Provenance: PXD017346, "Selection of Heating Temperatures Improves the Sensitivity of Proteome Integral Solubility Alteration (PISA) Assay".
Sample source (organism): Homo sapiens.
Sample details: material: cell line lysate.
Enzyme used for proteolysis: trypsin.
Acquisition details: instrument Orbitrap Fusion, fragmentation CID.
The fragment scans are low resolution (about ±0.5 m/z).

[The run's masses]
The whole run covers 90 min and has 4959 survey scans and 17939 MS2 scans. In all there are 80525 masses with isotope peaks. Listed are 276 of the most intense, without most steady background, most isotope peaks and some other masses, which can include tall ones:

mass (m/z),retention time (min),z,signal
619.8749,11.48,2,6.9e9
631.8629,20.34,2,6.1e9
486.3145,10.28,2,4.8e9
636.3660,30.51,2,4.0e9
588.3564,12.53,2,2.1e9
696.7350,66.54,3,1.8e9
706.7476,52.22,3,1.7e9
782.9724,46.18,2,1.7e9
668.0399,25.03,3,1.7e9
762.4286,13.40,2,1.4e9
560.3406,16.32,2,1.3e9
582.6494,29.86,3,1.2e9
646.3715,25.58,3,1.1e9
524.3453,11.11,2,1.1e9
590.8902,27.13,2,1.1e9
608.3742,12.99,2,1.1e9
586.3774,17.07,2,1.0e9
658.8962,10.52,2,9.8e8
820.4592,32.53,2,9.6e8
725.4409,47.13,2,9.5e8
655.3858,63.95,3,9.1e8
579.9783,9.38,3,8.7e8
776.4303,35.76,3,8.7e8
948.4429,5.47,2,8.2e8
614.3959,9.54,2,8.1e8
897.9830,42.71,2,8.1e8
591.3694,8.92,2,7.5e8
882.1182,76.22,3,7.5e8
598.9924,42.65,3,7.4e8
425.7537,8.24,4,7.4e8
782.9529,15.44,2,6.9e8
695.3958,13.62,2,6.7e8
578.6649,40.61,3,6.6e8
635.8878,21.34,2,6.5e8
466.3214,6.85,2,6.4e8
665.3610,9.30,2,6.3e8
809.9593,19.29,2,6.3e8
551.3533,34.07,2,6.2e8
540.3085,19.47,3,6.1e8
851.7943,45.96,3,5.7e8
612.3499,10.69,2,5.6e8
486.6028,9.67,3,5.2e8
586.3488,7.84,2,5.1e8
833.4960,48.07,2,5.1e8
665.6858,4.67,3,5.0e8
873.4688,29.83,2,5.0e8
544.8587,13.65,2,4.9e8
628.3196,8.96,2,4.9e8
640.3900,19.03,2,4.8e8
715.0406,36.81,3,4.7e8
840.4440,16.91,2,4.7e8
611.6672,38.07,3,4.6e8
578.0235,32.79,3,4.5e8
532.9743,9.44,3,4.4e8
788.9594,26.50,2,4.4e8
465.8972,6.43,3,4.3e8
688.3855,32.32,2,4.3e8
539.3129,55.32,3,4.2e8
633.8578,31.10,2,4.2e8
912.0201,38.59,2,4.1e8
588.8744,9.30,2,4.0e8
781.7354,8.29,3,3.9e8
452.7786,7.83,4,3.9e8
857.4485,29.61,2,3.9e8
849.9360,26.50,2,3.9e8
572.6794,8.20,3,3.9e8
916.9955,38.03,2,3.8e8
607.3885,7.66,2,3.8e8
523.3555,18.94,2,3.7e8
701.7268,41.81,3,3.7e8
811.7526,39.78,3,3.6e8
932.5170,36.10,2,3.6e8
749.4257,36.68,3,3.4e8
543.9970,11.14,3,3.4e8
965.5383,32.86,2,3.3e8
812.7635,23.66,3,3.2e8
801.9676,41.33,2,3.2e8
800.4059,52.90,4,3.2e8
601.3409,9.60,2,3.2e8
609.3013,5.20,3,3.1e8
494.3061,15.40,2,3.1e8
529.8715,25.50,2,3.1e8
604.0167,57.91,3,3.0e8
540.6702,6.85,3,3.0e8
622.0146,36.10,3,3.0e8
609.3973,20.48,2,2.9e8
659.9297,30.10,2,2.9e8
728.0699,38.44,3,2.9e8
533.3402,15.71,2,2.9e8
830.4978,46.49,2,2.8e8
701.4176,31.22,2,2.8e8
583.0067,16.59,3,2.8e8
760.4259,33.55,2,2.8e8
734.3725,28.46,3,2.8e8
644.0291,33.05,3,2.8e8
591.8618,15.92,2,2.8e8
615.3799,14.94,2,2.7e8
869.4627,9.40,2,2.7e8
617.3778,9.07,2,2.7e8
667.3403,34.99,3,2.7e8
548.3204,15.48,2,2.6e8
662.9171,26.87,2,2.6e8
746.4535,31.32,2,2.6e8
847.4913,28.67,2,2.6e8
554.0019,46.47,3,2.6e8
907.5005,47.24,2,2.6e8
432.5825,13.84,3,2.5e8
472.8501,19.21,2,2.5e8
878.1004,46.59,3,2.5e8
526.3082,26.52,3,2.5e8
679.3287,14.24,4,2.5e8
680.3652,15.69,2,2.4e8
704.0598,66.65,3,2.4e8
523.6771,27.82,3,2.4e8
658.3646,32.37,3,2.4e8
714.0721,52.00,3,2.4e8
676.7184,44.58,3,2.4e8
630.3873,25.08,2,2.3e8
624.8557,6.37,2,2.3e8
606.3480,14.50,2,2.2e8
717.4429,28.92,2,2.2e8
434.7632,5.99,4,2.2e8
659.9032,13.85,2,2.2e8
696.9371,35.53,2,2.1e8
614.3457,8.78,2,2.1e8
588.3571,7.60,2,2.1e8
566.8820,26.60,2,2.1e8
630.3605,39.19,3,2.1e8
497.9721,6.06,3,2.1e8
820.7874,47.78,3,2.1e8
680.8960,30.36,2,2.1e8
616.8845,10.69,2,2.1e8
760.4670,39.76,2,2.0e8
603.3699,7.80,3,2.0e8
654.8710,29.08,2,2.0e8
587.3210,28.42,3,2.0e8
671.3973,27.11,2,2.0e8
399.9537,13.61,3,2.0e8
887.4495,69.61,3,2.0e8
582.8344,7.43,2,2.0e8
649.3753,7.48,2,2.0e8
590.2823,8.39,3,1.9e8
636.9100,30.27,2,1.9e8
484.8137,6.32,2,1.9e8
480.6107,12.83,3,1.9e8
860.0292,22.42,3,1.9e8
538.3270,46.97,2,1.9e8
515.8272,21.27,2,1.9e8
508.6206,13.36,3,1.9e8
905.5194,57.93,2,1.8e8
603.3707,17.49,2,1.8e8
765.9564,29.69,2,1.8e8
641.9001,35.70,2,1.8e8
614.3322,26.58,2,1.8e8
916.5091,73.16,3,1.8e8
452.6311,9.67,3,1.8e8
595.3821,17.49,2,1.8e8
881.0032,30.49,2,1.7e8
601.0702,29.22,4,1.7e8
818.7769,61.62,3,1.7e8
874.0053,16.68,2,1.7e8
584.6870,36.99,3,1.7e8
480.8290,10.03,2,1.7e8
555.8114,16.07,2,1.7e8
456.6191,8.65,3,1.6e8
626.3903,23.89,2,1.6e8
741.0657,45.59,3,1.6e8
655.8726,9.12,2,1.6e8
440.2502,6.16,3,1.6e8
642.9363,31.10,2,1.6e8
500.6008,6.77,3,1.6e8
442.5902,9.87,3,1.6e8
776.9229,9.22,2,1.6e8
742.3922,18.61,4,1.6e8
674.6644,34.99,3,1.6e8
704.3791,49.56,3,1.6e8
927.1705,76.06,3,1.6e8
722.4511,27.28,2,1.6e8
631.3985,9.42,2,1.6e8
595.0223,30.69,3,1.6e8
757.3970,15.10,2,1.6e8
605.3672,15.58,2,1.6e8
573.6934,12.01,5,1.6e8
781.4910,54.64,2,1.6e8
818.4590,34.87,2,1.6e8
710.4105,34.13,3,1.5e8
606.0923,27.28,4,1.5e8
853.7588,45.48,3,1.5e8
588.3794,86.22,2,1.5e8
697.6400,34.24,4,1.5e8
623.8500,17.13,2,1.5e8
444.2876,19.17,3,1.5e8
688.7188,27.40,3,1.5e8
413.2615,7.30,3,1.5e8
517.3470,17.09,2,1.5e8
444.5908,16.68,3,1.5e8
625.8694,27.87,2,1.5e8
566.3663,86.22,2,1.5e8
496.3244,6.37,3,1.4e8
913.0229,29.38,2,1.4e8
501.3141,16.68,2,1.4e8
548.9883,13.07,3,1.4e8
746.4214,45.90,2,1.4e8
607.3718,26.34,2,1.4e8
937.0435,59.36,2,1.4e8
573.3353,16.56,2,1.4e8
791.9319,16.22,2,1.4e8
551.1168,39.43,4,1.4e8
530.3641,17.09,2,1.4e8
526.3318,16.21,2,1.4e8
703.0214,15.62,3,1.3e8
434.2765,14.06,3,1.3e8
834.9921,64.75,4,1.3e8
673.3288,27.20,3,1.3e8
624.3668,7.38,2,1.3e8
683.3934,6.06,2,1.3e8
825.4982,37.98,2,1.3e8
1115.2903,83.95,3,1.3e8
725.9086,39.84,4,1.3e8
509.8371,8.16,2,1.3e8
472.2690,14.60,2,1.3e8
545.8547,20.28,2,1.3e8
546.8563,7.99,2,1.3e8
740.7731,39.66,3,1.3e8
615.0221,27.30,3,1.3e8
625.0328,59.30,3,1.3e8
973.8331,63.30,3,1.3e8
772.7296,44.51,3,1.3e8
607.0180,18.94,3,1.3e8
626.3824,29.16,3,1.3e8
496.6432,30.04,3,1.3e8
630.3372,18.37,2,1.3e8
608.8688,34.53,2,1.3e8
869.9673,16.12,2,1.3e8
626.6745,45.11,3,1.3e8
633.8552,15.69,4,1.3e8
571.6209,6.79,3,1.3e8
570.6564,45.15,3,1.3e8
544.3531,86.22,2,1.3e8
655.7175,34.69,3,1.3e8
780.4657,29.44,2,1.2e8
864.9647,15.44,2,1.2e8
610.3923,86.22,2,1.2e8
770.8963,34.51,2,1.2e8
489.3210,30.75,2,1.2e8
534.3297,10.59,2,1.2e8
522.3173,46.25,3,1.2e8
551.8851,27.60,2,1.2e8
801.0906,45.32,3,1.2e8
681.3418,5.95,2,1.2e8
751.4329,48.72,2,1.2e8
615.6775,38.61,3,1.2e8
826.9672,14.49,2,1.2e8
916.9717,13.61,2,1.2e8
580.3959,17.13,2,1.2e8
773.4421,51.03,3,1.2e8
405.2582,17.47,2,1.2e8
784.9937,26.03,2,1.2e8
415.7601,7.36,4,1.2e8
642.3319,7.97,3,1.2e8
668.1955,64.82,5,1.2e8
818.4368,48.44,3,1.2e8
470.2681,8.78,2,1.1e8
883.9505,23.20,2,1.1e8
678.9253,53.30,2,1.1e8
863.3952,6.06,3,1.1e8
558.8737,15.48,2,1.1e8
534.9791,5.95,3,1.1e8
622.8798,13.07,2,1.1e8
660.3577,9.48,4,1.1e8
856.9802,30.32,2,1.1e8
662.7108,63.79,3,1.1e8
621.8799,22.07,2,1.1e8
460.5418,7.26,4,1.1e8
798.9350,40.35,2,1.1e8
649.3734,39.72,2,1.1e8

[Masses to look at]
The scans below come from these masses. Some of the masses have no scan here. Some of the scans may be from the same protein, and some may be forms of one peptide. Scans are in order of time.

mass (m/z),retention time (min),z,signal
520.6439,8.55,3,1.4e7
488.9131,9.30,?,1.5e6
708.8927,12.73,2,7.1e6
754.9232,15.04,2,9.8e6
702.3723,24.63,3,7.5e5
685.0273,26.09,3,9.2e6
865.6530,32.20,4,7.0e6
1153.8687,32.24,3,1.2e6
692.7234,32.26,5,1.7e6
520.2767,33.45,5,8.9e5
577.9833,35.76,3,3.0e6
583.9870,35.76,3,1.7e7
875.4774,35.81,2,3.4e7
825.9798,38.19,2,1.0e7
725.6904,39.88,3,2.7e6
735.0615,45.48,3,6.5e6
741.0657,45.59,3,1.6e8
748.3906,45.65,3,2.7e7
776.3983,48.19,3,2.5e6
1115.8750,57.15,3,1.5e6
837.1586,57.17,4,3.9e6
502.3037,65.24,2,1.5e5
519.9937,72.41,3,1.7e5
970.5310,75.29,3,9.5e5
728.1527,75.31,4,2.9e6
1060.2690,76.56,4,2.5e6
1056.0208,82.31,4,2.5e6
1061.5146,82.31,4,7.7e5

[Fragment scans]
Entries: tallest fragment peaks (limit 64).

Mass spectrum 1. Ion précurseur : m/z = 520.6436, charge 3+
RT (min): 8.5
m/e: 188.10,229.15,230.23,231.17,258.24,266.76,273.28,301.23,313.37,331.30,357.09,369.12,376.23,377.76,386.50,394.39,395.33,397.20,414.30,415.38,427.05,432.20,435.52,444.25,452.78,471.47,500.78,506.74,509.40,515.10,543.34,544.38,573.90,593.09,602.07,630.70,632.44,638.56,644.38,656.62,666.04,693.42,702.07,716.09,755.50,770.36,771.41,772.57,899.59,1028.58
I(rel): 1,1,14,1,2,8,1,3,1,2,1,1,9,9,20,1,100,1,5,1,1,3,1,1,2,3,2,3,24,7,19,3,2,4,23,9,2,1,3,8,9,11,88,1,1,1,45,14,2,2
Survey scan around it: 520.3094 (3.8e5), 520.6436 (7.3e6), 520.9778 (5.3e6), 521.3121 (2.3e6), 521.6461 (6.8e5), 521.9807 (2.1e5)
Peak identities: 376.23 y1 +K[TMT6plex]; 266.76 y2^2 +R; 395.33 y4^2 +QE; 509.40 y6^2 +LD; 630.70 y8^2 +LE; 301.23 b1 +[TMT6plex]-A; 414.30 b2 +L; 543.34 b3 +E; 656.62 b4 +L; 771.41 b5 +D; 1028.58 b7 +QE; 593.09 b8^2 +R; 644.38 y3-NH3; 386.50 b5^2 or y4-H2O^2; 415.38 b2+i; 544.38 b3+i; 772.57 b5+i
Matches:
1. [TMT6plex]-ALELDQERK[TMT6plex] (secure, 99%)

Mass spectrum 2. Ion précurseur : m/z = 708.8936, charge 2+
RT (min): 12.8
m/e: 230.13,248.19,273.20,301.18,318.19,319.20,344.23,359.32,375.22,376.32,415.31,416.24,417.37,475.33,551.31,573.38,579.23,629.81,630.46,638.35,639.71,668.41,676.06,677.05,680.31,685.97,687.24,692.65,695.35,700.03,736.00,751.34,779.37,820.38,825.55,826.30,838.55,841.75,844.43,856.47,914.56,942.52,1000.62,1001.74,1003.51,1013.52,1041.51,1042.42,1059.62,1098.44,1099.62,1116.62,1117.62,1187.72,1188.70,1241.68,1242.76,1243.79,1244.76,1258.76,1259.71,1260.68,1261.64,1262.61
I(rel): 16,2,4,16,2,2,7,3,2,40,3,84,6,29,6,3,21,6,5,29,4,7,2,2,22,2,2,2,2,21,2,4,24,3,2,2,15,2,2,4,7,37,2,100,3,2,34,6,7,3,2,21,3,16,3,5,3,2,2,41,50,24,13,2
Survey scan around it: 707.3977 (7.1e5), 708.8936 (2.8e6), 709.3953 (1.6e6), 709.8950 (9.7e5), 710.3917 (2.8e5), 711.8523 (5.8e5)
Peak identities: 376.32 y1 +K[TMT6plex]; 475.33 y2 +V; 638.35 y3 +Y; 838.55 y5 +EA; 1001.74 y6 +Y; 1116.62 y7 +D; 301.18 b1 +[TMT6plex]-A; 416.24 b2 +D; 579.23 b3 +Y; 779.37 b5 +EA; 942.52 b6 +Y; 1041.51 b7 +V; 359.32 y1-NH3; 273.20 a1; 551.31 a3; 680.31 a4; 751.34 a5; 1013.52 a7; 700.03 parent-H2O^2; 417.37 b2+i; 1042.42 b7+i; 1117.62 y7+i
Matches:
1. [TMT6plex]-ADYEAYVK[TMT6plex] (secure, 99%)

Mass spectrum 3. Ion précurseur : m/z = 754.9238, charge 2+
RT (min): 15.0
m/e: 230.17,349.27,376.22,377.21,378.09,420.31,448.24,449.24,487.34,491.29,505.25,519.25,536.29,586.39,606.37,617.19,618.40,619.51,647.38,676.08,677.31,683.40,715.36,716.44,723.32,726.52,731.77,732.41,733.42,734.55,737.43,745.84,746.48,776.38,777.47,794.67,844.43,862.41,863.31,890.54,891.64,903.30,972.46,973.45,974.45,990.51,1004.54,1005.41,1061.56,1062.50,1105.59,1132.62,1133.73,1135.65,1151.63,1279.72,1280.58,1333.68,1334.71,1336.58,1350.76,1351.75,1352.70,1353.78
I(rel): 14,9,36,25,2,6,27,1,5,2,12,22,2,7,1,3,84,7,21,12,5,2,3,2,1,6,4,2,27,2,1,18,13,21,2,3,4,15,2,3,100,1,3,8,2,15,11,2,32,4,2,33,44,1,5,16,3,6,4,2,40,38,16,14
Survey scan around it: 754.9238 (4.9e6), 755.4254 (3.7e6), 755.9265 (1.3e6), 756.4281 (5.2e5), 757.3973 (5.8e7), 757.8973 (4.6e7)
Peak identities: 376.22 y1 +K[TMT6plex]; 505.25 y2 +E; 618.40 y3 +L; 733.42 y4 +D; 862.41 y5 +E; 990.51 y6 +Q; 1061.56 y7 +A; 1132.62 y8 +A; 377.21 b1 +[TMT6plex]-F; 448.24 b2 +A; 519.25 b3 +A; 647.38 b4 +Q; 776.38 b5 +E; 1004.54 b7 +DL; 1133.73 b8 +E; 487.34 y2-H2O; 715.36 y4-H2O; 844.43 y5-H2O; 972.46 y6-H2O; 973.45 y6-NH3; 349.27 a1; 420.31 a2; 491.29 a3; 745.84 parent-H2O^2; 378.09 b1+i; 449.24 b2+i; 619.51 y3+i; 734.55 y4+i; 777.47 b5+i; 863.31 y5+i; 974.45 y6-NH3+i; 1005.41 b7+i; 1062.50 y7+i
Matches:
1. [TMT6plex]-FAAQEDLEK[TMT6plex] (secure, 99%)

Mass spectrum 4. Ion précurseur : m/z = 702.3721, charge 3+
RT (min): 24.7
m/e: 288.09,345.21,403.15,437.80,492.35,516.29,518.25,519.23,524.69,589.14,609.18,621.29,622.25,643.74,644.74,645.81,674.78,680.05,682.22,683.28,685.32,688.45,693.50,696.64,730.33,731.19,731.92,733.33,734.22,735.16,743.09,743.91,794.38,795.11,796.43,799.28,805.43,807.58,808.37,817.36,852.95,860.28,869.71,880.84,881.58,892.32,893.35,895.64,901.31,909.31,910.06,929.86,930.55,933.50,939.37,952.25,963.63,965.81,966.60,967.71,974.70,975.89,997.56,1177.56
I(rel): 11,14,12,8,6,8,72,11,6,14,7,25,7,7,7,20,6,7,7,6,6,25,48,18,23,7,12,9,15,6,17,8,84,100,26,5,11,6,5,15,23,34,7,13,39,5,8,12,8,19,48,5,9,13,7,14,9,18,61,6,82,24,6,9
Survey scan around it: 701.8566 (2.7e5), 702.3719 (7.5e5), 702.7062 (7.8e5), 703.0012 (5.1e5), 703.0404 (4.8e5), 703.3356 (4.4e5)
Peak identities: 288.09 y2 +LR; 518.25 y4 +MV; 730.33 y6 +PD; 743.09 y13^2; 807.58 y14^2 +E; 880.84 y15^2 +F; 345.21 b1 +[TMT6plex]-D; 492.35 b2 +F; 621.29 b3 +E; 805.43 b5 +LA; 403.15 b5^2; 892.32 b6 +S; 688.45 b10^2; 794.38 b12^2 +PD; 860.28 b13^2 +M; 909.31 b14^2 +V; 965.81 b15^2 +L; 997.56 y8-NH3; 696.64 parent-H2O^3; 519.23 y4+i; 622.25 b3+i; 731.19 y6+i
Matches:
1. [TMT6plex]-DFELASAQQRPDMVLR (secure, 99%)

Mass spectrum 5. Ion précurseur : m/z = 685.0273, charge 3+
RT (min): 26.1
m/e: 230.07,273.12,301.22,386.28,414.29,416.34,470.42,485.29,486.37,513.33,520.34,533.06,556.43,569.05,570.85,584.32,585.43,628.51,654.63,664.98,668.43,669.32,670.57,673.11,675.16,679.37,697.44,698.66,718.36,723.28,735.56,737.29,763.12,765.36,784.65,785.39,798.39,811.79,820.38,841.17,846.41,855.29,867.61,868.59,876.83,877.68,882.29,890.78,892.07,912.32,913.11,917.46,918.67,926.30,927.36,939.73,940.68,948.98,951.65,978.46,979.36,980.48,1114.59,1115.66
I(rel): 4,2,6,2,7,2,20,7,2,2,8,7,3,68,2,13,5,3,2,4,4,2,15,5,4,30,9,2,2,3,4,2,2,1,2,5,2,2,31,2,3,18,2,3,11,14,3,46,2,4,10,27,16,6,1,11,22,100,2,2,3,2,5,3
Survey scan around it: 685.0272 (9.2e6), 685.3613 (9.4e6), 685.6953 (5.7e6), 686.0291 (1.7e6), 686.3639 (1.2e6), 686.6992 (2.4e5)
Peak identities: no ion series assigned
Matches: no confident match

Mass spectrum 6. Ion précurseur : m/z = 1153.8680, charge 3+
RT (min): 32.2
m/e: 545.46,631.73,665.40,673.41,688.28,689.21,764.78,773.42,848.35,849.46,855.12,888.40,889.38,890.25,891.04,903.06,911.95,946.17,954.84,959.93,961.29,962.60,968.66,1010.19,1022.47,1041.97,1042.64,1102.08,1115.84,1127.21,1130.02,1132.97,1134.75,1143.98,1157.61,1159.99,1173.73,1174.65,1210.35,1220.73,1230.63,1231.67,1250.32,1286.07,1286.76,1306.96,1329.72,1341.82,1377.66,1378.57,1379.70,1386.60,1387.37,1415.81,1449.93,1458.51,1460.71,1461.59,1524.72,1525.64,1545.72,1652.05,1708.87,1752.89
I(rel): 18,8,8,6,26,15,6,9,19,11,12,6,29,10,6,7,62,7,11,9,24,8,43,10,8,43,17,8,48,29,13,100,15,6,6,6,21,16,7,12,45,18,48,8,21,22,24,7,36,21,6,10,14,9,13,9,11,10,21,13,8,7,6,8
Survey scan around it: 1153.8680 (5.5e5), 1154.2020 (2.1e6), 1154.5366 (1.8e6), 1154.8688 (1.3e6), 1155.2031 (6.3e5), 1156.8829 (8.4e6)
Peak identities: 688.28 y5; 848.35 y6 +C[Carbamidomethyl]; 961.29 y7 +I; 1173.73 y9 +PD; 1230.63 y10 +G; 1377.66 y11 +F; 1524.72 y12 +M[Oxidation]; 1022.47 y16^2; 1220.73 y20^2; 1286.07 y21^2 +M; 1458.51 y24^2 +QTD; 545.46 b3 +[TMT6plex]-SLD; 673.41 b4 +Q; 889.38 b6 +TD; 1157.61 b8 +MH; 1329.72 b10 +GD; 665.40 b10^2; 1545.72 b12 +SE; 773.42 b12^2; 1708.87 b13 +Y; 855.12 b13^2; 911.95 b14^2 +N; 968.66 b15^2 +I; 1041.97 b16^2 +M[Oxidation]; 1115.84 b17^2 +F; 1143.98 b18^2 +G; 1250.32 b20^2 +PD; 1306.96 b21^2 +I; 1386.60 b22^2 +C[Carbamidomethyl]; 903.06 b14-H2O^2; 689.21 y5+i; 849.46 y6+i; 890.25 b6+i; 1174.65 y9+i; 1231.67 y10+i; 1378.57 y11+i; 1525.64 y12+i
Matches:
1. [TMT6plex]-SLDQTDMHGDSEYNIM[Oxidation]FGPDIC[Carbamidomethyl]GPGTK[TMT6plex] (secure, 99%)

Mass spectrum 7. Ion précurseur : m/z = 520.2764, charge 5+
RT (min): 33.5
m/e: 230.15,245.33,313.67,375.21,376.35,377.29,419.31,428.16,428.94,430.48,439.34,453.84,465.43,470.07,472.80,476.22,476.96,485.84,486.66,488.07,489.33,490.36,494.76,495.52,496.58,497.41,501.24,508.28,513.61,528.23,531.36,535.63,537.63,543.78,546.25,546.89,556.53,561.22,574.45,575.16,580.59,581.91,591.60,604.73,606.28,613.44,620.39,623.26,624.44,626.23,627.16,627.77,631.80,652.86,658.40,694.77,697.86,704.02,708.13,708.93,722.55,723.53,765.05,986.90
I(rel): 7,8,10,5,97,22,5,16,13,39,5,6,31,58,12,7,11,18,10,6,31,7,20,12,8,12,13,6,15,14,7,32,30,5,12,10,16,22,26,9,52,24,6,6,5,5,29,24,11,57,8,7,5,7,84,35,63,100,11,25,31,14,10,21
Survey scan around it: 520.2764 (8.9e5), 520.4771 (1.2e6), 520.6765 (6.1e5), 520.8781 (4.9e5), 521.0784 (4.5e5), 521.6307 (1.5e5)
Peak identities: no ion series assigned
Matches: no peptide assigned

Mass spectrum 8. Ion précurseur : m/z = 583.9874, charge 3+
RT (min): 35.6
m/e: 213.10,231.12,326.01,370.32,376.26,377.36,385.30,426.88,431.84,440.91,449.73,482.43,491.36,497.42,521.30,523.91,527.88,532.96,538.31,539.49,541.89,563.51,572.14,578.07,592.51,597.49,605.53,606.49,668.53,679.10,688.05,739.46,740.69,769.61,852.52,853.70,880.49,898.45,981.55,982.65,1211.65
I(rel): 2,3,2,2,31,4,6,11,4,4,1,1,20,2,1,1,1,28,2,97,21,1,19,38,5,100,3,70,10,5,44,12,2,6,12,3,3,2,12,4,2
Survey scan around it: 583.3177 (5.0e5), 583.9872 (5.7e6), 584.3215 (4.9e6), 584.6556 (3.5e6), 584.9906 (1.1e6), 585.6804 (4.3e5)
Peak identities: 376.26 y1 +K[TMT6plex]; 539.49 y2 +Y; 668.53 y3 +E; 769.61 y4 +T; 385.30 y4^2; 898.45 y5 +E; 592.51 b3 +[TMT6plex]-FSQ; 739.46 b4 +F; 370.32 b4^2; 852.52 b5 +L; 426.88 b5^2; 981.55 b6 +E; 491.36 b6^2; 541.89 b7^2 +T; 1211.65 b8 +E; 606.49 b8^2; 880.49 y5-H2O; 440.91 y5-H2O^2; 497.42 y6-H2O^2; 532.96 b7-H2O^2; 597.49 b8-H2O^2; 578.07 parent-H2O^3; 853.70 b5+i; 982.65 b6+i
Matches:
1. [TMT6plex]-FSQFLETEYK[TMT6plex] (secure, 99%)

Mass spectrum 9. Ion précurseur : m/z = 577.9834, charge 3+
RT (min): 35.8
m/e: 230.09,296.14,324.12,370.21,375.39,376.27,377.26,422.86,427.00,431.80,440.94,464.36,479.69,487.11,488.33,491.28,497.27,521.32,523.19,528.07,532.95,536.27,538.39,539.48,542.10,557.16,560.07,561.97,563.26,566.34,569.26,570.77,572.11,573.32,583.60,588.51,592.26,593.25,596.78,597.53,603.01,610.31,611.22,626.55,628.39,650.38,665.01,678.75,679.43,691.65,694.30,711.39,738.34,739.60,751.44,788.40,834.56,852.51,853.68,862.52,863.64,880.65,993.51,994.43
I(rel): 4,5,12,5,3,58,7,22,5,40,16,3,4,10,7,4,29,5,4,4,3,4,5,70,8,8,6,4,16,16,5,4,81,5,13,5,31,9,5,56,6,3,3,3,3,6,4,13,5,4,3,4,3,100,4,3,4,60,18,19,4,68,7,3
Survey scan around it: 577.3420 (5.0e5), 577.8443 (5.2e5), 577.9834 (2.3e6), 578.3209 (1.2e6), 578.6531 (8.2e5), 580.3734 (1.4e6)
Compared with scan 8, this peptide measures about 18.01 Da lighter. Recurring here: scan 8's b3, b4, b5, y1 and y2. Shifted by that mass, divided by the ion's charge: that scan's b8^2 to 597.53, y4 to 751.44, y5 to 880.65.
Peak identities: 376.27 y1 +K[TMT6plex]; 539.48 y2 +Y; 751.44 y4 +T[Dehydrated]E; 880.65 y5 +E; 440.94 y5^2; 993.51 y6 +L; 497.27 y6^2; 464.36 b2 +[TMT6plex]-FS; 592.26 b3 +Q; 739.60 b4 +F; 852.51 b5 +L; 597.53 b8^2 +ET[Dehydrated]E; 521.32 y2-H2O; 650.38 y3-H2O; 862.52 y5-H2O; 678.75 y9^2 or b9^2; 572.11 parent-H2O^3; 593.25 b3+i; 853.68 b5+i; 863.64 y5-H2O+i; 994.43 y6+i
Matches:
1. [TMT6plex]-FSQFLET[Dehydrated]EYK[TMT6plex] (uncertain, 55%)
2. [TMT6plex]-FSQFLETE[Dehydrated]YK[TMT6plex] (outside chance, 35%)
The fragments leave the site open.

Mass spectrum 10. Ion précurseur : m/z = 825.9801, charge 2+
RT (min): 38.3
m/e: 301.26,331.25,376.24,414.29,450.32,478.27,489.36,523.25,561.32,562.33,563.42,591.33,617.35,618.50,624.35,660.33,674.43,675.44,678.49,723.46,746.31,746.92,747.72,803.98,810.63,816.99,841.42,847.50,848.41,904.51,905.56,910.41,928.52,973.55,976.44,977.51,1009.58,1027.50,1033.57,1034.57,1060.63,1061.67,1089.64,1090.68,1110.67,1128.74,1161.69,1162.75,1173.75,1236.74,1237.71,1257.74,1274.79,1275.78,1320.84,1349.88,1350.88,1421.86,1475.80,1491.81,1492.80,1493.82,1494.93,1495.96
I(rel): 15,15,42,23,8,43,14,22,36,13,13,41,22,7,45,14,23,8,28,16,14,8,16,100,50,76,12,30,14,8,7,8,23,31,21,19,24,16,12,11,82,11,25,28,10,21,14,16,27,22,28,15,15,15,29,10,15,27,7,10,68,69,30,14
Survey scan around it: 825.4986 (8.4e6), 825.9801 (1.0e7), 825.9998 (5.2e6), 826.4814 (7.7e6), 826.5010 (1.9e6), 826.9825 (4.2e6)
Peak identities: 376.24 y1 +K[TMT6plex]; 523.25 y2 +F; 624.35 y3 +T; 723.46 y4 +V; 810.63 y5 +S; 973.55 y6 +Y; 1060.63 y7 +S; 1173.75 y8 +I; 1320.84 y9 +F; 331.25 b1 +[TMT6plex]-T; 478.27 b2 +F; 591.33 b3 +I; 678.49 b4 +S; 841.42 b5 +Y; 928.52 b6 +S; 1027.50 b7 +V; 1128.74 b8 +T; 660.33 b4-H2O; 910.41 b6-H2O; 1009.58 b7-H2O; 1110.67 b8-H2O; 1257.74 b9-H2O; 450.32 a2; 563.42 a3; 816.99 parent-H2O^2; 1061.67 y7+i
Matches:
1. [TMT6plex]-TFISYSVTFK[TMT6plex] (secure, 99%)

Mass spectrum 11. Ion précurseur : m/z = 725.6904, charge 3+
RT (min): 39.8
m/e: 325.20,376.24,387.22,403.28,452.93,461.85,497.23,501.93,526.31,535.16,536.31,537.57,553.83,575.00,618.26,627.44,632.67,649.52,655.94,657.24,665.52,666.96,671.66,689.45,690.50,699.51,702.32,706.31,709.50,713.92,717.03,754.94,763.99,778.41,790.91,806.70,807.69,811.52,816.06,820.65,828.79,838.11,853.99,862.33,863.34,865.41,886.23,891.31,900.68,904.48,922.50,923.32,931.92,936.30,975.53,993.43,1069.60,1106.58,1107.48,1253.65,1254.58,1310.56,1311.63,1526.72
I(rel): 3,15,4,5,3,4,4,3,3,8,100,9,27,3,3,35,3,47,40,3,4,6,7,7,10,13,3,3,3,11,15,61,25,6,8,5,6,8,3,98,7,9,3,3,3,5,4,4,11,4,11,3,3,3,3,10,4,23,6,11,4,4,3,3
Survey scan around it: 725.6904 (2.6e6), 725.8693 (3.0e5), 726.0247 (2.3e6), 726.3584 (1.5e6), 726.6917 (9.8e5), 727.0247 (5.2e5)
Peak identities: 376.24 y1 +K[TMT6plex]; 536.31 y2 +C[Carbamidomethyl]; 649.52 y3 +I; 325.20 y3^2; 778.41 y4 +E; 865.41 y5 +S; 922.50 y6 +G; 461.85 y6^2; 1069.60 y7 +F; 702.32 b4; 862.33 b5 +C[Carbamidomethyl]; 993.43 b6 +M; 1106.58 b7 +L; 553.83 b7^2; 1253.65 b8 +F; 627.44 b8^2; 1310.56 b9 +G; 655.94 b9^2; 699.51 b10^2 +S; 1526.72 b11 +E; 763.99 b11^2; 820.65 b12^2 +I; 900.68 b13^2 +C[Carbamidomethyl]; 904.48 y6-H2O; 526.31 y7-H2O^2; 618.26 b8-H2O^2; 690.50 b10-H2O^2; 754.94 b11-H2O^2; 811.52 b12-H2O^2; 923.32 y6+i; 1107.48 b7+i; 1254.58 b8+i; 1311.63 b9+i
Matches:
1. [TMT6plex]-DIDEC[Carbamidomethyl]MLFGSEIC[Carbamidomethyl]K[TMT6plex] (secure, 99%)

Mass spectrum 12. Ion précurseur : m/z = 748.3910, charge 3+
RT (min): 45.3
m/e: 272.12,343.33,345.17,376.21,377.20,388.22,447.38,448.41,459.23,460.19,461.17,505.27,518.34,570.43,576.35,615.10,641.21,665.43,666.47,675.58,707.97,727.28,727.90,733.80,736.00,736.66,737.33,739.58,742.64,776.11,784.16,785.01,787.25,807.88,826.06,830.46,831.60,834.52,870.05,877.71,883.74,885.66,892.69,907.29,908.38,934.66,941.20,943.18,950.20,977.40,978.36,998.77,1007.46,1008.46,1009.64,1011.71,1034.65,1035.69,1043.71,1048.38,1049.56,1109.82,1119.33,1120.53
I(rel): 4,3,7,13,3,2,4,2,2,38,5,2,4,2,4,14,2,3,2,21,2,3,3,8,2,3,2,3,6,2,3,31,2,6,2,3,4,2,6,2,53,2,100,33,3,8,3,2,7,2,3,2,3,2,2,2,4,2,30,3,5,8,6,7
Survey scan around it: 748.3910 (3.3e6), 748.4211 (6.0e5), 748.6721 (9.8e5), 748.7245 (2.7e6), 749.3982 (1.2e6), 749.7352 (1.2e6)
Peak identities: no ion series assigned
Matches: no reliable match

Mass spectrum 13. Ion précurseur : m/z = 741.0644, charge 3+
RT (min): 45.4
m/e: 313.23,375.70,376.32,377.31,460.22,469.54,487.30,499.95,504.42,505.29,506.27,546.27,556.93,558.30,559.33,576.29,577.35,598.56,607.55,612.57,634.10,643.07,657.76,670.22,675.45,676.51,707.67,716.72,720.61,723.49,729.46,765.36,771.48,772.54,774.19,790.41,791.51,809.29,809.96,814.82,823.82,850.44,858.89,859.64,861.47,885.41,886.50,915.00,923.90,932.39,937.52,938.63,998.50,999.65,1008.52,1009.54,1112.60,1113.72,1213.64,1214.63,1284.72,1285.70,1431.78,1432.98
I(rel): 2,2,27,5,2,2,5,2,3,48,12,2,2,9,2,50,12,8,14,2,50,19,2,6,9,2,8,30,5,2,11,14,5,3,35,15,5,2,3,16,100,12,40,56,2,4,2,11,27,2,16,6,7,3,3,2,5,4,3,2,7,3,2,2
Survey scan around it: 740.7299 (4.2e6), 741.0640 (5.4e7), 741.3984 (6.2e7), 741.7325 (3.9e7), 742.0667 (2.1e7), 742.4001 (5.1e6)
Peak identities: 376.32 y1 +K[TMT6plex]; 505.29 y2 +E; 576.29 y3 +A; 675.45 y4 +V; 790.41 y5 +D; 937.52 y6 +F; 1008.52 y7 +A; 460.22 b2 +[TMT6plex]-DD; 670.22 b4 +PL; 771.48 b5 +T; 885.41 b6 +N; 998.50 b7 +L; 1112.60 b8 +N; 1213.64 b9 +T; 607.55 b9^2; 1284.72 b10 +A; 643.07 b10^2; 1431.78 b11 +F; 716.72 b11^2; 774.19 b12^2 +D; 823.82 b13^2 +V; 858.89 b14^2 +A; 923.90 b15^2 +E; 487.30 y2-H2O; 558.30 y3-H2O; 598.56 b9-H2O^2; 634.10 b10-H2O^2; 765.36 b12-H2O^2 or b12-NH3^2; 814.82 b13-H2O^2 or b13-NH3^2; 377.31 y1+i; 506.27 y2+i; 577.35 y3+i; 676.51 y4+i; 772.54 b5+i; 791.51 y5+i; 886.50 b6+i; 938.63 y6+i; 999.65 b7+i; 1009.54 y7+i; 1113.72 b8+i; 1214.63 b9+i; 1285.70 b10+i; 1432.98 b11+i
Matches:
1. [TMT6plex]-DDPLTNLNTAFDVAEK[TMT6plex] (secure, 99%)

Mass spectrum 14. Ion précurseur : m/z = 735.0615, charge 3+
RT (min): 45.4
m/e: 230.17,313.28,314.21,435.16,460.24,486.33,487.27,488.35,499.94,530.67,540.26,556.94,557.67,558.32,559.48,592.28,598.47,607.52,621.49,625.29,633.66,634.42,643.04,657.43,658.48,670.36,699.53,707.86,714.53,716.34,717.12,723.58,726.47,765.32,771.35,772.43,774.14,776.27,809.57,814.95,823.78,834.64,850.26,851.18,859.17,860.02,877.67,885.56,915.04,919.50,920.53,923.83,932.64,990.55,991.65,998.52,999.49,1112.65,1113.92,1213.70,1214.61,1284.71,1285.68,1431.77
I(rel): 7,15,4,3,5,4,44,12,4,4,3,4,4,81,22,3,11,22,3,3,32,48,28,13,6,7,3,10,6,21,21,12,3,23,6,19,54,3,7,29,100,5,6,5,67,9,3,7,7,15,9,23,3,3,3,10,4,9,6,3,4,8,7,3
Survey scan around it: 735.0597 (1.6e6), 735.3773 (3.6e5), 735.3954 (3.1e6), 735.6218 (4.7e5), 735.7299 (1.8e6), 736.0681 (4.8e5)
Compared with scan 13, this peptide measures about 18.01 Da lighter. Shared peaks include that scan's b9, b9^2, b10, b10^2, b11, b11^2, b12^2 and b14^2. Shifted by that mass: that scan's y2 to 487.27, y3 to 558.32, y4 to 657.43, y5 to 772.43, y6 to 919.50.
Peak identities: 487.27 y2 +E[Dehydrated]K[TMT6plex]; 558.32 y3 +A; 657.43 y4 +V; 772.43 y5 +D; 919.50 y6 +F; 990.55 y7 +A; 717.12 y11^2; 460.24 b2 +[TMT6plex]-DD; 670.36 b4 +PL; 771.35 b5 +T; 885.56 b6 +N; 998.52 b7 +L; 1112.65 b8 +N; 556.94 b8^2; 1213.70 b9 +T; 607.52 b9^2; 1284.71 b10 +A; 643.04 b10^2; 1431.77 b11 +F; 716.34 b11^2; 774.14 b12^2 +D; 859.17 b14^2 +VA; 598.47 b9-H2O^2; 633.66 b10-H2O^2; 765.32 b12-H2O^2 or b12-NH3^2; 823.78 b13^2 or y13^2; 488.35 y2+i; 559.48 y3+i; 658.48 y4+i; 920.53 y6+i; 999.49 b7+i; 1285.68 b10+i
Matches:
1. [TMT6plex]-DDPLTNLNTAFDVAE[Dehydrated]K[TMT6plex] (probable, 90%)

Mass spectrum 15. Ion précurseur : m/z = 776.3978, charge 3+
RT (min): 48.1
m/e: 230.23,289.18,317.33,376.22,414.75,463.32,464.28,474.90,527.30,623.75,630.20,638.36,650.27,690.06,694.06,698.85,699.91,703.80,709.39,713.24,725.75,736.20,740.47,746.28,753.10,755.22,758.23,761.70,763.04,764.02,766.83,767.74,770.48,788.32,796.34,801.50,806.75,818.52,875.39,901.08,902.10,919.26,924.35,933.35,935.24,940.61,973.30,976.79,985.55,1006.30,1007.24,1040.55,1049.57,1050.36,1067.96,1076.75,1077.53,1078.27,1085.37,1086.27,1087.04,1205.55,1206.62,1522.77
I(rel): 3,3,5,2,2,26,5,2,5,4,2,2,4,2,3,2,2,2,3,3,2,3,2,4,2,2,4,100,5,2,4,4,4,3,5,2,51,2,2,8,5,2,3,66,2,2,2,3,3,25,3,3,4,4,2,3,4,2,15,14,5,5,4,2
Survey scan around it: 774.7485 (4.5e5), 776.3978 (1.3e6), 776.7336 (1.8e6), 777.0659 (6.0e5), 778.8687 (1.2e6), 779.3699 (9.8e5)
Peak identities: 376.22 y1 +K[TMT6plex]; 463.32 y2 +S; 709.39 y4 +MD; 806.75 y5 +P; 650.27 y9^2; 694.06 y10^2 +S; 901.08 y14^2; 1006.30 y16^2 +PL; 317.33 b1 +[TMT6plex]-S; 527.30 b3 +PL; 761.70 b12^2; 933.35 b15^2 +PMD; 1085.37 y7-H2O; 289.18 a1; 464.28 y2+i
Matches:
1. [TMT6plex]-SPLPLGFSPVC[Carbamidomethyl]DPMDSK[TMT6plex] with a sodium ion in place of a proton (+21.982 Da) (unlocalised) (probable, 90%)

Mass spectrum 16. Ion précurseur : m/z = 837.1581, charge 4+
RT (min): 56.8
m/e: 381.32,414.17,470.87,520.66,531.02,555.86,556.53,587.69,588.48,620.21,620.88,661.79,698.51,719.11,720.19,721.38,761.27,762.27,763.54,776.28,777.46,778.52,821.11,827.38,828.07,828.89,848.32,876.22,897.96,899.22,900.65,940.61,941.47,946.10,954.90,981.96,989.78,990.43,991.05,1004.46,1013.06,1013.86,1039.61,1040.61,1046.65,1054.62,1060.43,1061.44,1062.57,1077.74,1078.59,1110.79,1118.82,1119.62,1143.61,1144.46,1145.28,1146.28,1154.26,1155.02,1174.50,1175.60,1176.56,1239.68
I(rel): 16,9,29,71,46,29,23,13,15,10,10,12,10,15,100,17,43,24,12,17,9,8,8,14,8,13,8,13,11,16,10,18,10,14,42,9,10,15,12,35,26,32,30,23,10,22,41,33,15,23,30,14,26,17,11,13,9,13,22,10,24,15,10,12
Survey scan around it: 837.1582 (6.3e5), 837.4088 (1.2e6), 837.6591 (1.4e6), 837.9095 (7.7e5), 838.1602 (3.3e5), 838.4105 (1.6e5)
Peak identities: 761.27 y6; 381.32 y6^2; 876.22 y7 +D; 1060.43 y9 +PS; 531.02 y9^2; 1174.50 y10 +N; 587.69 y10^2; 776.28 y13^2 +QTF; 954.90 y16^2 +DLE; 1118.82 y19^2 +EQA; 1154.26 y20^2 +A; 698.51 b4; 827.38 b5 +E; 940.61 b6 +L; 1039.61 b7 +V; 1110.79 b8 +A; 1239.68 b9 +E; 1013.06 b16^2; 1143.61 b18^2 +FN; 1077.74 b17-H2O^2; 762.27 y6+i; 941.47 b6+i; 1040.61 b7+i; 1061.44 y9+i; 1175.60 y10+i
Matches:
1. [TMT6plex]-QQLVELVAEQADLEQTFNPSDPDC[Carbamidomethyl]VDR (secure, 99%)

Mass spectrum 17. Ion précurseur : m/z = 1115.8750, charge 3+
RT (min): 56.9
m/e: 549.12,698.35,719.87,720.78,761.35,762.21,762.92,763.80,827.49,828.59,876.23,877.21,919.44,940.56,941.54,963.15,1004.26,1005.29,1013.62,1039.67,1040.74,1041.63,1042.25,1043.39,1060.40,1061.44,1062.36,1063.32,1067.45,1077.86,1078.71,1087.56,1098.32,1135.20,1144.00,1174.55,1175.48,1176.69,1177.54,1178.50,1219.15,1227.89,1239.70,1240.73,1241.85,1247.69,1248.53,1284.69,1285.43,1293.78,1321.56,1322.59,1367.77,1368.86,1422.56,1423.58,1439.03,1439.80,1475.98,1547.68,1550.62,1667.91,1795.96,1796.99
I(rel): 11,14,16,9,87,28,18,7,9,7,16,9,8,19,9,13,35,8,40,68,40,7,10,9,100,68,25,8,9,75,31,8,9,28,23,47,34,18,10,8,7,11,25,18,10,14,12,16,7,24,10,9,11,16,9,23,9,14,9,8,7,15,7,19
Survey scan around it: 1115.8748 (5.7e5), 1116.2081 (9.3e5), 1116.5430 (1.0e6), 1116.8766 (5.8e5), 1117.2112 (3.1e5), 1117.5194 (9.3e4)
The same neutral mass as scan 16, at another charge and at about the same time. Shared peaks include that scan's b6, b7, b9, b18^2, y6, y7, y9 and y10.
Peak identities: 549.12 y4; 761.35 y6 +PD; 876.23 y7 +D; 1060.40 y9 +PS; 1174.55 y10 +N; 1321.56 y11 +F; 1422.56 y12 +T; 1550.62 y13 +Q; 698.35 b4; 827.49 b5 +E; 940.56 b6 +L; 1039.67 b7 +V; 1239.70 b9 +AE; 1367.77 b10 +Q; 719.87 b11^2 +A; 1795.96 b14 +DLE; 1144.00 b18^2; 1004.26 b16-H2O^2; 1077.86 b17-H2O^2; 762.21 y6+i; 877.21 y7+i; 941.54 b6+i; 1040.74 b7+i; 1061.44 y9+i; 1175.48 y10+i; 1240.73 b9+i; 1322.59 y11+i
Matches:
1. [TMT6plex]-QQLVELVAEQADLEQTFNPSDPDC[Carbamidomethyl]VDR (secure, 99%)

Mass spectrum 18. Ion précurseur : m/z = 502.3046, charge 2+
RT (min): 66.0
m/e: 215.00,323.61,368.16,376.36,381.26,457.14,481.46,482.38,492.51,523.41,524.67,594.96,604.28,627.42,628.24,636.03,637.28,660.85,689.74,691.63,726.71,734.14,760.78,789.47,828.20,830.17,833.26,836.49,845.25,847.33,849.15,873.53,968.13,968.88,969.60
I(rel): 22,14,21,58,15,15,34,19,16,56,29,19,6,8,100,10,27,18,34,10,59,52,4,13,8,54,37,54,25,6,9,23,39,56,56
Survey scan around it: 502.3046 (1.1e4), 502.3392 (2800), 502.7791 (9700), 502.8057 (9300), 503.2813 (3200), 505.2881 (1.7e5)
Peak identities: no ion series assigned
Matches: none found

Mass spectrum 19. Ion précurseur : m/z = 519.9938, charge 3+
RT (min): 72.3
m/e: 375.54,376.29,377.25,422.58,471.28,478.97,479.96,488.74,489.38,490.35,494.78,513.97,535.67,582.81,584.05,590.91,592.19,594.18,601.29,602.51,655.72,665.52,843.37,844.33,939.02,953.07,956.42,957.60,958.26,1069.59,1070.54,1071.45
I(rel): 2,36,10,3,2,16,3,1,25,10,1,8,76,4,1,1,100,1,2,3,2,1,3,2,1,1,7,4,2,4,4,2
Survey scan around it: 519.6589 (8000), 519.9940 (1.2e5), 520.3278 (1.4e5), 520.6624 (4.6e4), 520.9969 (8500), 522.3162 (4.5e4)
Peak identities: 376.29 y1 +K[TMT6plex]; 489.38 y2 +L; 602.51 y3 +L; 601.29 b6; 843.37 b8 +IE; 956.42 b9 +L; 478.97 b9^2; 1069.59 b10 +L; 535.67 b10^2; 592.19 b11^2 +L; 582.81 b11-H2O^2; 513.97 parent-H2O^3; 377.25 y1+i; 490.35 y2+i
Matches:
1. TEALSVIELLLK[TMT6plex] (probable, 95%)

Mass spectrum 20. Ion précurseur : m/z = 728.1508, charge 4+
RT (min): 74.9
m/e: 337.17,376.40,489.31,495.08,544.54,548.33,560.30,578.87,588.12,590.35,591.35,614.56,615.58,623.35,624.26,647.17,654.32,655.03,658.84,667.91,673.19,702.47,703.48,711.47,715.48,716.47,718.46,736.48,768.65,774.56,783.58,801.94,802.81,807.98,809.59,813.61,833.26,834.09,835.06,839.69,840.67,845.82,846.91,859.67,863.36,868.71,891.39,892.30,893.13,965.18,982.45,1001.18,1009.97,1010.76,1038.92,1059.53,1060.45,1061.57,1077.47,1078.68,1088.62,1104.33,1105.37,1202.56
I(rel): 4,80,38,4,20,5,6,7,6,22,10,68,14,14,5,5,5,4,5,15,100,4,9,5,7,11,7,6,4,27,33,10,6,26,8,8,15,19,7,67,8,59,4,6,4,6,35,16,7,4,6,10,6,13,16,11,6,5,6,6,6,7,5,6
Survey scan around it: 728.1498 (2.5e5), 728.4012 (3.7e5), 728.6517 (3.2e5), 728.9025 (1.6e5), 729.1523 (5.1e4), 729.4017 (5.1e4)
Peak identities: 376.40 y1 +K[TMT6plex]; 489.31 y2 +I; 590.35 y3 +T; 703.48 y4 +L; 783.58 y11^2; 833.26 y12^2 +V; 868.71 y13^2 +A; 1009.97 y16^2 +PVS; 891.39 b7; 544.54 b9^2 +PV; 623.35 b11^2 +SA; 673.19 b12^2 +V; 809.59 b14^2 +LC[Carbamidomethyl]; 1038.92 b18^2; 774.56 y11-H2O^2; 1001.18 y16-H2O^2; 614.56 b11-H2O^2; 1059.53 a9; 591.35 y3+i; 892.30 b7+i
Matches:
1. [TMT6plex]-ALSGGLYPVSAVLC[Carbamidomethyl]DDDIMLTIK[TMT6plex] (secure, 99%)

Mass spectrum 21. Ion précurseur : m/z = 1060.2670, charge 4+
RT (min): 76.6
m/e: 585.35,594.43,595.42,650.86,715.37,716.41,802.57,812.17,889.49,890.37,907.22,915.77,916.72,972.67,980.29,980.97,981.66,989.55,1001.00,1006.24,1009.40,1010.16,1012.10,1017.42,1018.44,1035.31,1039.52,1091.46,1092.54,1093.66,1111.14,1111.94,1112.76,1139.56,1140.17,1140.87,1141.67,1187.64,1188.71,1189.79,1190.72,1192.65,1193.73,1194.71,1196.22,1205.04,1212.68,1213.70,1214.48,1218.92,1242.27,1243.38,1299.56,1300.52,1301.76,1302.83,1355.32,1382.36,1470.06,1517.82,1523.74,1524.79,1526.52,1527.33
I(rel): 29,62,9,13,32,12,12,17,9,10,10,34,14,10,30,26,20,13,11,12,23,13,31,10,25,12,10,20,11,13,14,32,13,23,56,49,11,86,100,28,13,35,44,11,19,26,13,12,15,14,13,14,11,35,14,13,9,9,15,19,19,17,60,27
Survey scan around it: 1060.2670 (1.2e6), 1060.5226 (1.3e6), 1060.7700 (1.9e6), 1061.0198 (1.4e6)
Peak identities: no ion series assigned
Matches: no reliable match

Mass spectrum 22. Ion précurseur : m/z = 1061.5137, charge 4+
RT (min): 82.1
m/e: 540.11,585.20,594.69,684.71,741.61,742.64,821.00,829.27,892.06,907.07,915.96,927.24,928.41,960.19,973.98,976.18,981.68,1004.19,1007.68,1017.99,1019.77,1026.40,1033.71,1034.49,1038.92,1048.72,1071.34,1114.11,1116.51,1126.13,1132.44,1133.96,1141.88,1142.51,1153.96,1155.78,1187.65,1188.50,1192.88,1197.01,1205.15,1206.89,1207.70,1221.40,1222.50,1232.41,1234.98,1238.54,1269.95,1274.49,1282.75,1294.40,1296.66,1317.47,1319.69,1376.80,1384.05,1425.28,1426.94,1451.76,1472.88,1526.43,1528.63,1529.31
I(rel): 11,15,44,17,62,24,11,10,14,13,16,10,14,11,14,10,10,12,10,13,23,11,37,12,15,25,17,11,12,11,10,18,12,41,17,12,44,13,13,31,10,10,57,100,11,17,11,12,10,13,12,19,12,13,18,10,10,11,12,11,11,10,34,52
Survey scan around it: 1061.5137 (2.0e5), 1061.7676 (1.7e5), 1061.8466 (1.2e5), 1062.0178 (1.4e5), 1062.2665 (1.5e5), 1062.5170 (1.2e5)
Peak identities: 585.20 y5; 927.24 y8 +NDL; 1187.65 y10 +PY; 594.69 y10^2; 1205.15 y21^2; 1384.05 y24^2 +YD[Cation:Na]G; 1426.94 y25^2 +S; 1526.43 y27^2 +PT; 1142.51 b20^2; 1207.70 b21^2 +M; 1528.63 y13 or b27^2; 1188.50 y10+i
Matches:
1. [TMT6plex]-TLSAISSSTDPTSYDGFGPFMPGFDIIPYNDLPALER + a sodium ion in place of a proton (+21.982 Da) (site open) (uncertain, 40%)

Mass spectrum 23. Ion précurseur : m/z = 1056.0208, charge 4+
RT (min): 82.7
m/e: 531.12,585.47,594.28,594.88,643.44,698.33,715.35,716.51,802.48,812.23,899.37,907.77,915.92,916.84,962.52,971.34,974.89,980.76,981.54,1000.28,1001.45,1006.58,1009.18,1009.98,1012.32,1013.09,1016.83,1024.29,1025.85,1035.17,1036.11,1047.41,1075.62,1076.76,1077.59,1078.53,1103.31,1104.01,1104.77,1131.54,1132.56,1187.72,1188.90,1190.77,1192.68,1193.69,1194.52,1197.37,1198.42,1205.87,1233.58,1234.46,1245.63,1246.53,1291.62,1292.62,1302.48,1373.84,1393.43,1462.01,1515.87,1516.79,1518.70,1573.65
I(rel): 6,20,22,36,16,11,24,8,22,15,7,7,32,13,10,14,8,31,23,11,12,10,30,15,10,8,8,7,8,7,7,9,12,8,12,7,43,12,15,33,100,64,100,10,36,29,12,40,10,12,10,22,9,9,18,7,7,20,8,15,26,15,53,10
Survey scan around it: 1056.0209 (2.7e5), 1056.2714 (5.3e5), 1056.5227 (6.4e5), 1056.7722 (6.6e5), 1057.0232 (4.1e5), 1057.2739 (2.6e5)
Peak identities: 585.47 y5; 698.33 y6 +L; 1187.72 y10; 915.92 y16^2; 1103.31 y19^2 +PFM; 1233.58 y22^2 +GFG; 1291.62 y23^2 +D; 715.35 b5; 802.48 b6 +S; 1077.59 b9 +SST; 1192.68 b10 +D; 1009.18 b18^2; 1000.28 b18-H2O^2; 1131.54 y20^2 or b20^2; 716.51 b5+i; 1078.53 b9+i; 1193.69 b10+i
Matches:
1. [TMT6plex]-TLSAISSSTDPTSYDGFGPFMPGFDIIPYNDLPALER (probable, 90%)

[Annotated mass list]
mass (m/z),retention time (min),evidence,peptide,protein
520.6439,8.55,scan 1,[TMT6plex]-ALELDQERK[TMT6plex],RDX
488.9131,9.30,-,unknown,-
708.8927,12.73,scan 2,[TMT6plex]-ADYEAYVK[TMT6plex],PYGL
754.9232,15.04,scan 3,[TMT6plex]-FAAQEDLEK[TMT6plex],RDX
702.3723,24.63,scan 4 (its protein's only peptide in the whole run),[TMT6plex]-DFELASAQQRPDMVLR,TBC1D20 (rests on one peptide)
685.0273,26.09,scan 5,unknown,-
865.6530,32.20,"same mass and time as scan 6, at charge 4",[TMT6plex]-SLDQTDMHGDSEYNIM[Oxidation]FGPDIC[Carbamidomethyl]GPGTK[TMT6plex],CALR
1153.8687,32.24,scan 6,[TMT6plex]-SLDQTDMHGDSEYNIM[Oxidation]FGPDIC[Carbamidomethyl]GPGTK[TMT6plex],CALR
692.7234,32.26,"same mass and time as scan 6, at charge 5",[TMT6plex]-SLDQTDMHGDSEYNIM[Oxidation]FGPDIC[Carbamidomethyl]GPGTK[TMT6plex],CALR
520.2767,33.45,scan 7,unknown,-
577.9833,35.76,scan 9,[TMT6plex]-FSQFLET[Dehydrated]EYK[TMT6plex] (site uncertain),PYGL
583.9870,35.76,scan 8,[TMT6plex]-FSQFLETEYK[TMT6plex],PYGL
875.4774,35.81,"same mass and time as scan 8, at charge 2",[TMT6plex]-FSQFLETEYK[TMT6plex],PYGL
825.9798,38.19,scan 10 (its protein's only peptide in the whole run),[TMT6plex]-TFISYSVTFK[TMT6plex],AIFM2 (rests on one peptide)
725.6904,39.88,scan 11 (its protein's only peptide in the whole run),[TMT6plex]-DIDEC[Carbamidomethyl]MLFGSEIC[Carbamidomethyl]K[TMT6plex],LTBP3 (rests on one peptide)
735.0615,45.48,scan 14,[TMT6plex]-DDPLTNLNTAFDVAE[Dehydrated]K[TMT6plex],ACTN1
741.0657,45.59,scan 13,[TMT6plex]-DDPLTNLNTAFDVAEK[TMT6plex],ACTN1
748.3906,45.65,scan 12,unknown,-
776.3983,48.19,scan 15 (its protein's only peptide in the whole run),[TMT6plex]-SPLPLGFSPVC[Carbamidomethyl]DPMDSK[TMT6plex] with a sodium ion in place of a proton (+21.982 Da); the site is not settled,MVB12A (rests on one peptide)
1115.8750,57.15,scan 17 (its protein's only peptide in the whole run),[TMT6plex]-QQLVELVAEQADLEQTFNPSDPDC[Carbamidomethyl]VDR,API5 (rests on one peptide)
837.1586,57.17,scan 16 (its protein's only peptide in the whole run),[TMT6plex]-QQLVELVAEQADLEQTFNPSDPDC[Carbamidomethyl]VDR,API5 (rests on one peptide)
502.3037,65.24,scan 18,unknown,-
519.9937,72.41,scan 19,TEALSVIELLLK[TMT6plex],ECPAS
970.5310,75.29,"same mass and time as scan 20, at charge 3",[TMT6plex]-ALSGGLYPVSAVLC[Carbamidomethyl]DDDIMLTIK[TMT6plex],OAT
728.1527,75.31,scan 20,[TMT6plex]-ALSGGLYPVSAVLC[Carbamidomethyl]DDDIMLTIK[TMT6plex],OAT
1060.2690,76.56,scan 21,unknown,-
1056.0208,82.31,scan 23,[TMT6plex]-TLSAISSSTDPTSYDGFGPFMPGFDIIPYNDLPALER,OAT
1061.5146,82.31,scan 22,"[TMT6plex]-TLSAISSSTDPTSYDGFGPFMPGFDIIPYNDLPALER plus a sodium ion in place of a proton (+21.982 Da), site not determined (only a guess)","OAT, if the peptide is right"

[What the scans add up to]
- Scans 1 and 3: 2 peptides of Radixin (RDX, P35241). These scans cover residues 372-380 and 450-458 of its 583 residues.
- Scans 2, 8 and 9: 2 peptides of Glycogen phosphorylase, liver form (PYGL, P06737). These scans cover residues 546-555 and 776-783 of its 847 residues.
- Scans 20 and 23: 2 peptides of Ornithine aminotransferase, mitochondrial (OAT, P04181). These scans cover residues 181-217 and 293-315 of its 439 residues. Scan 22 may belong here too.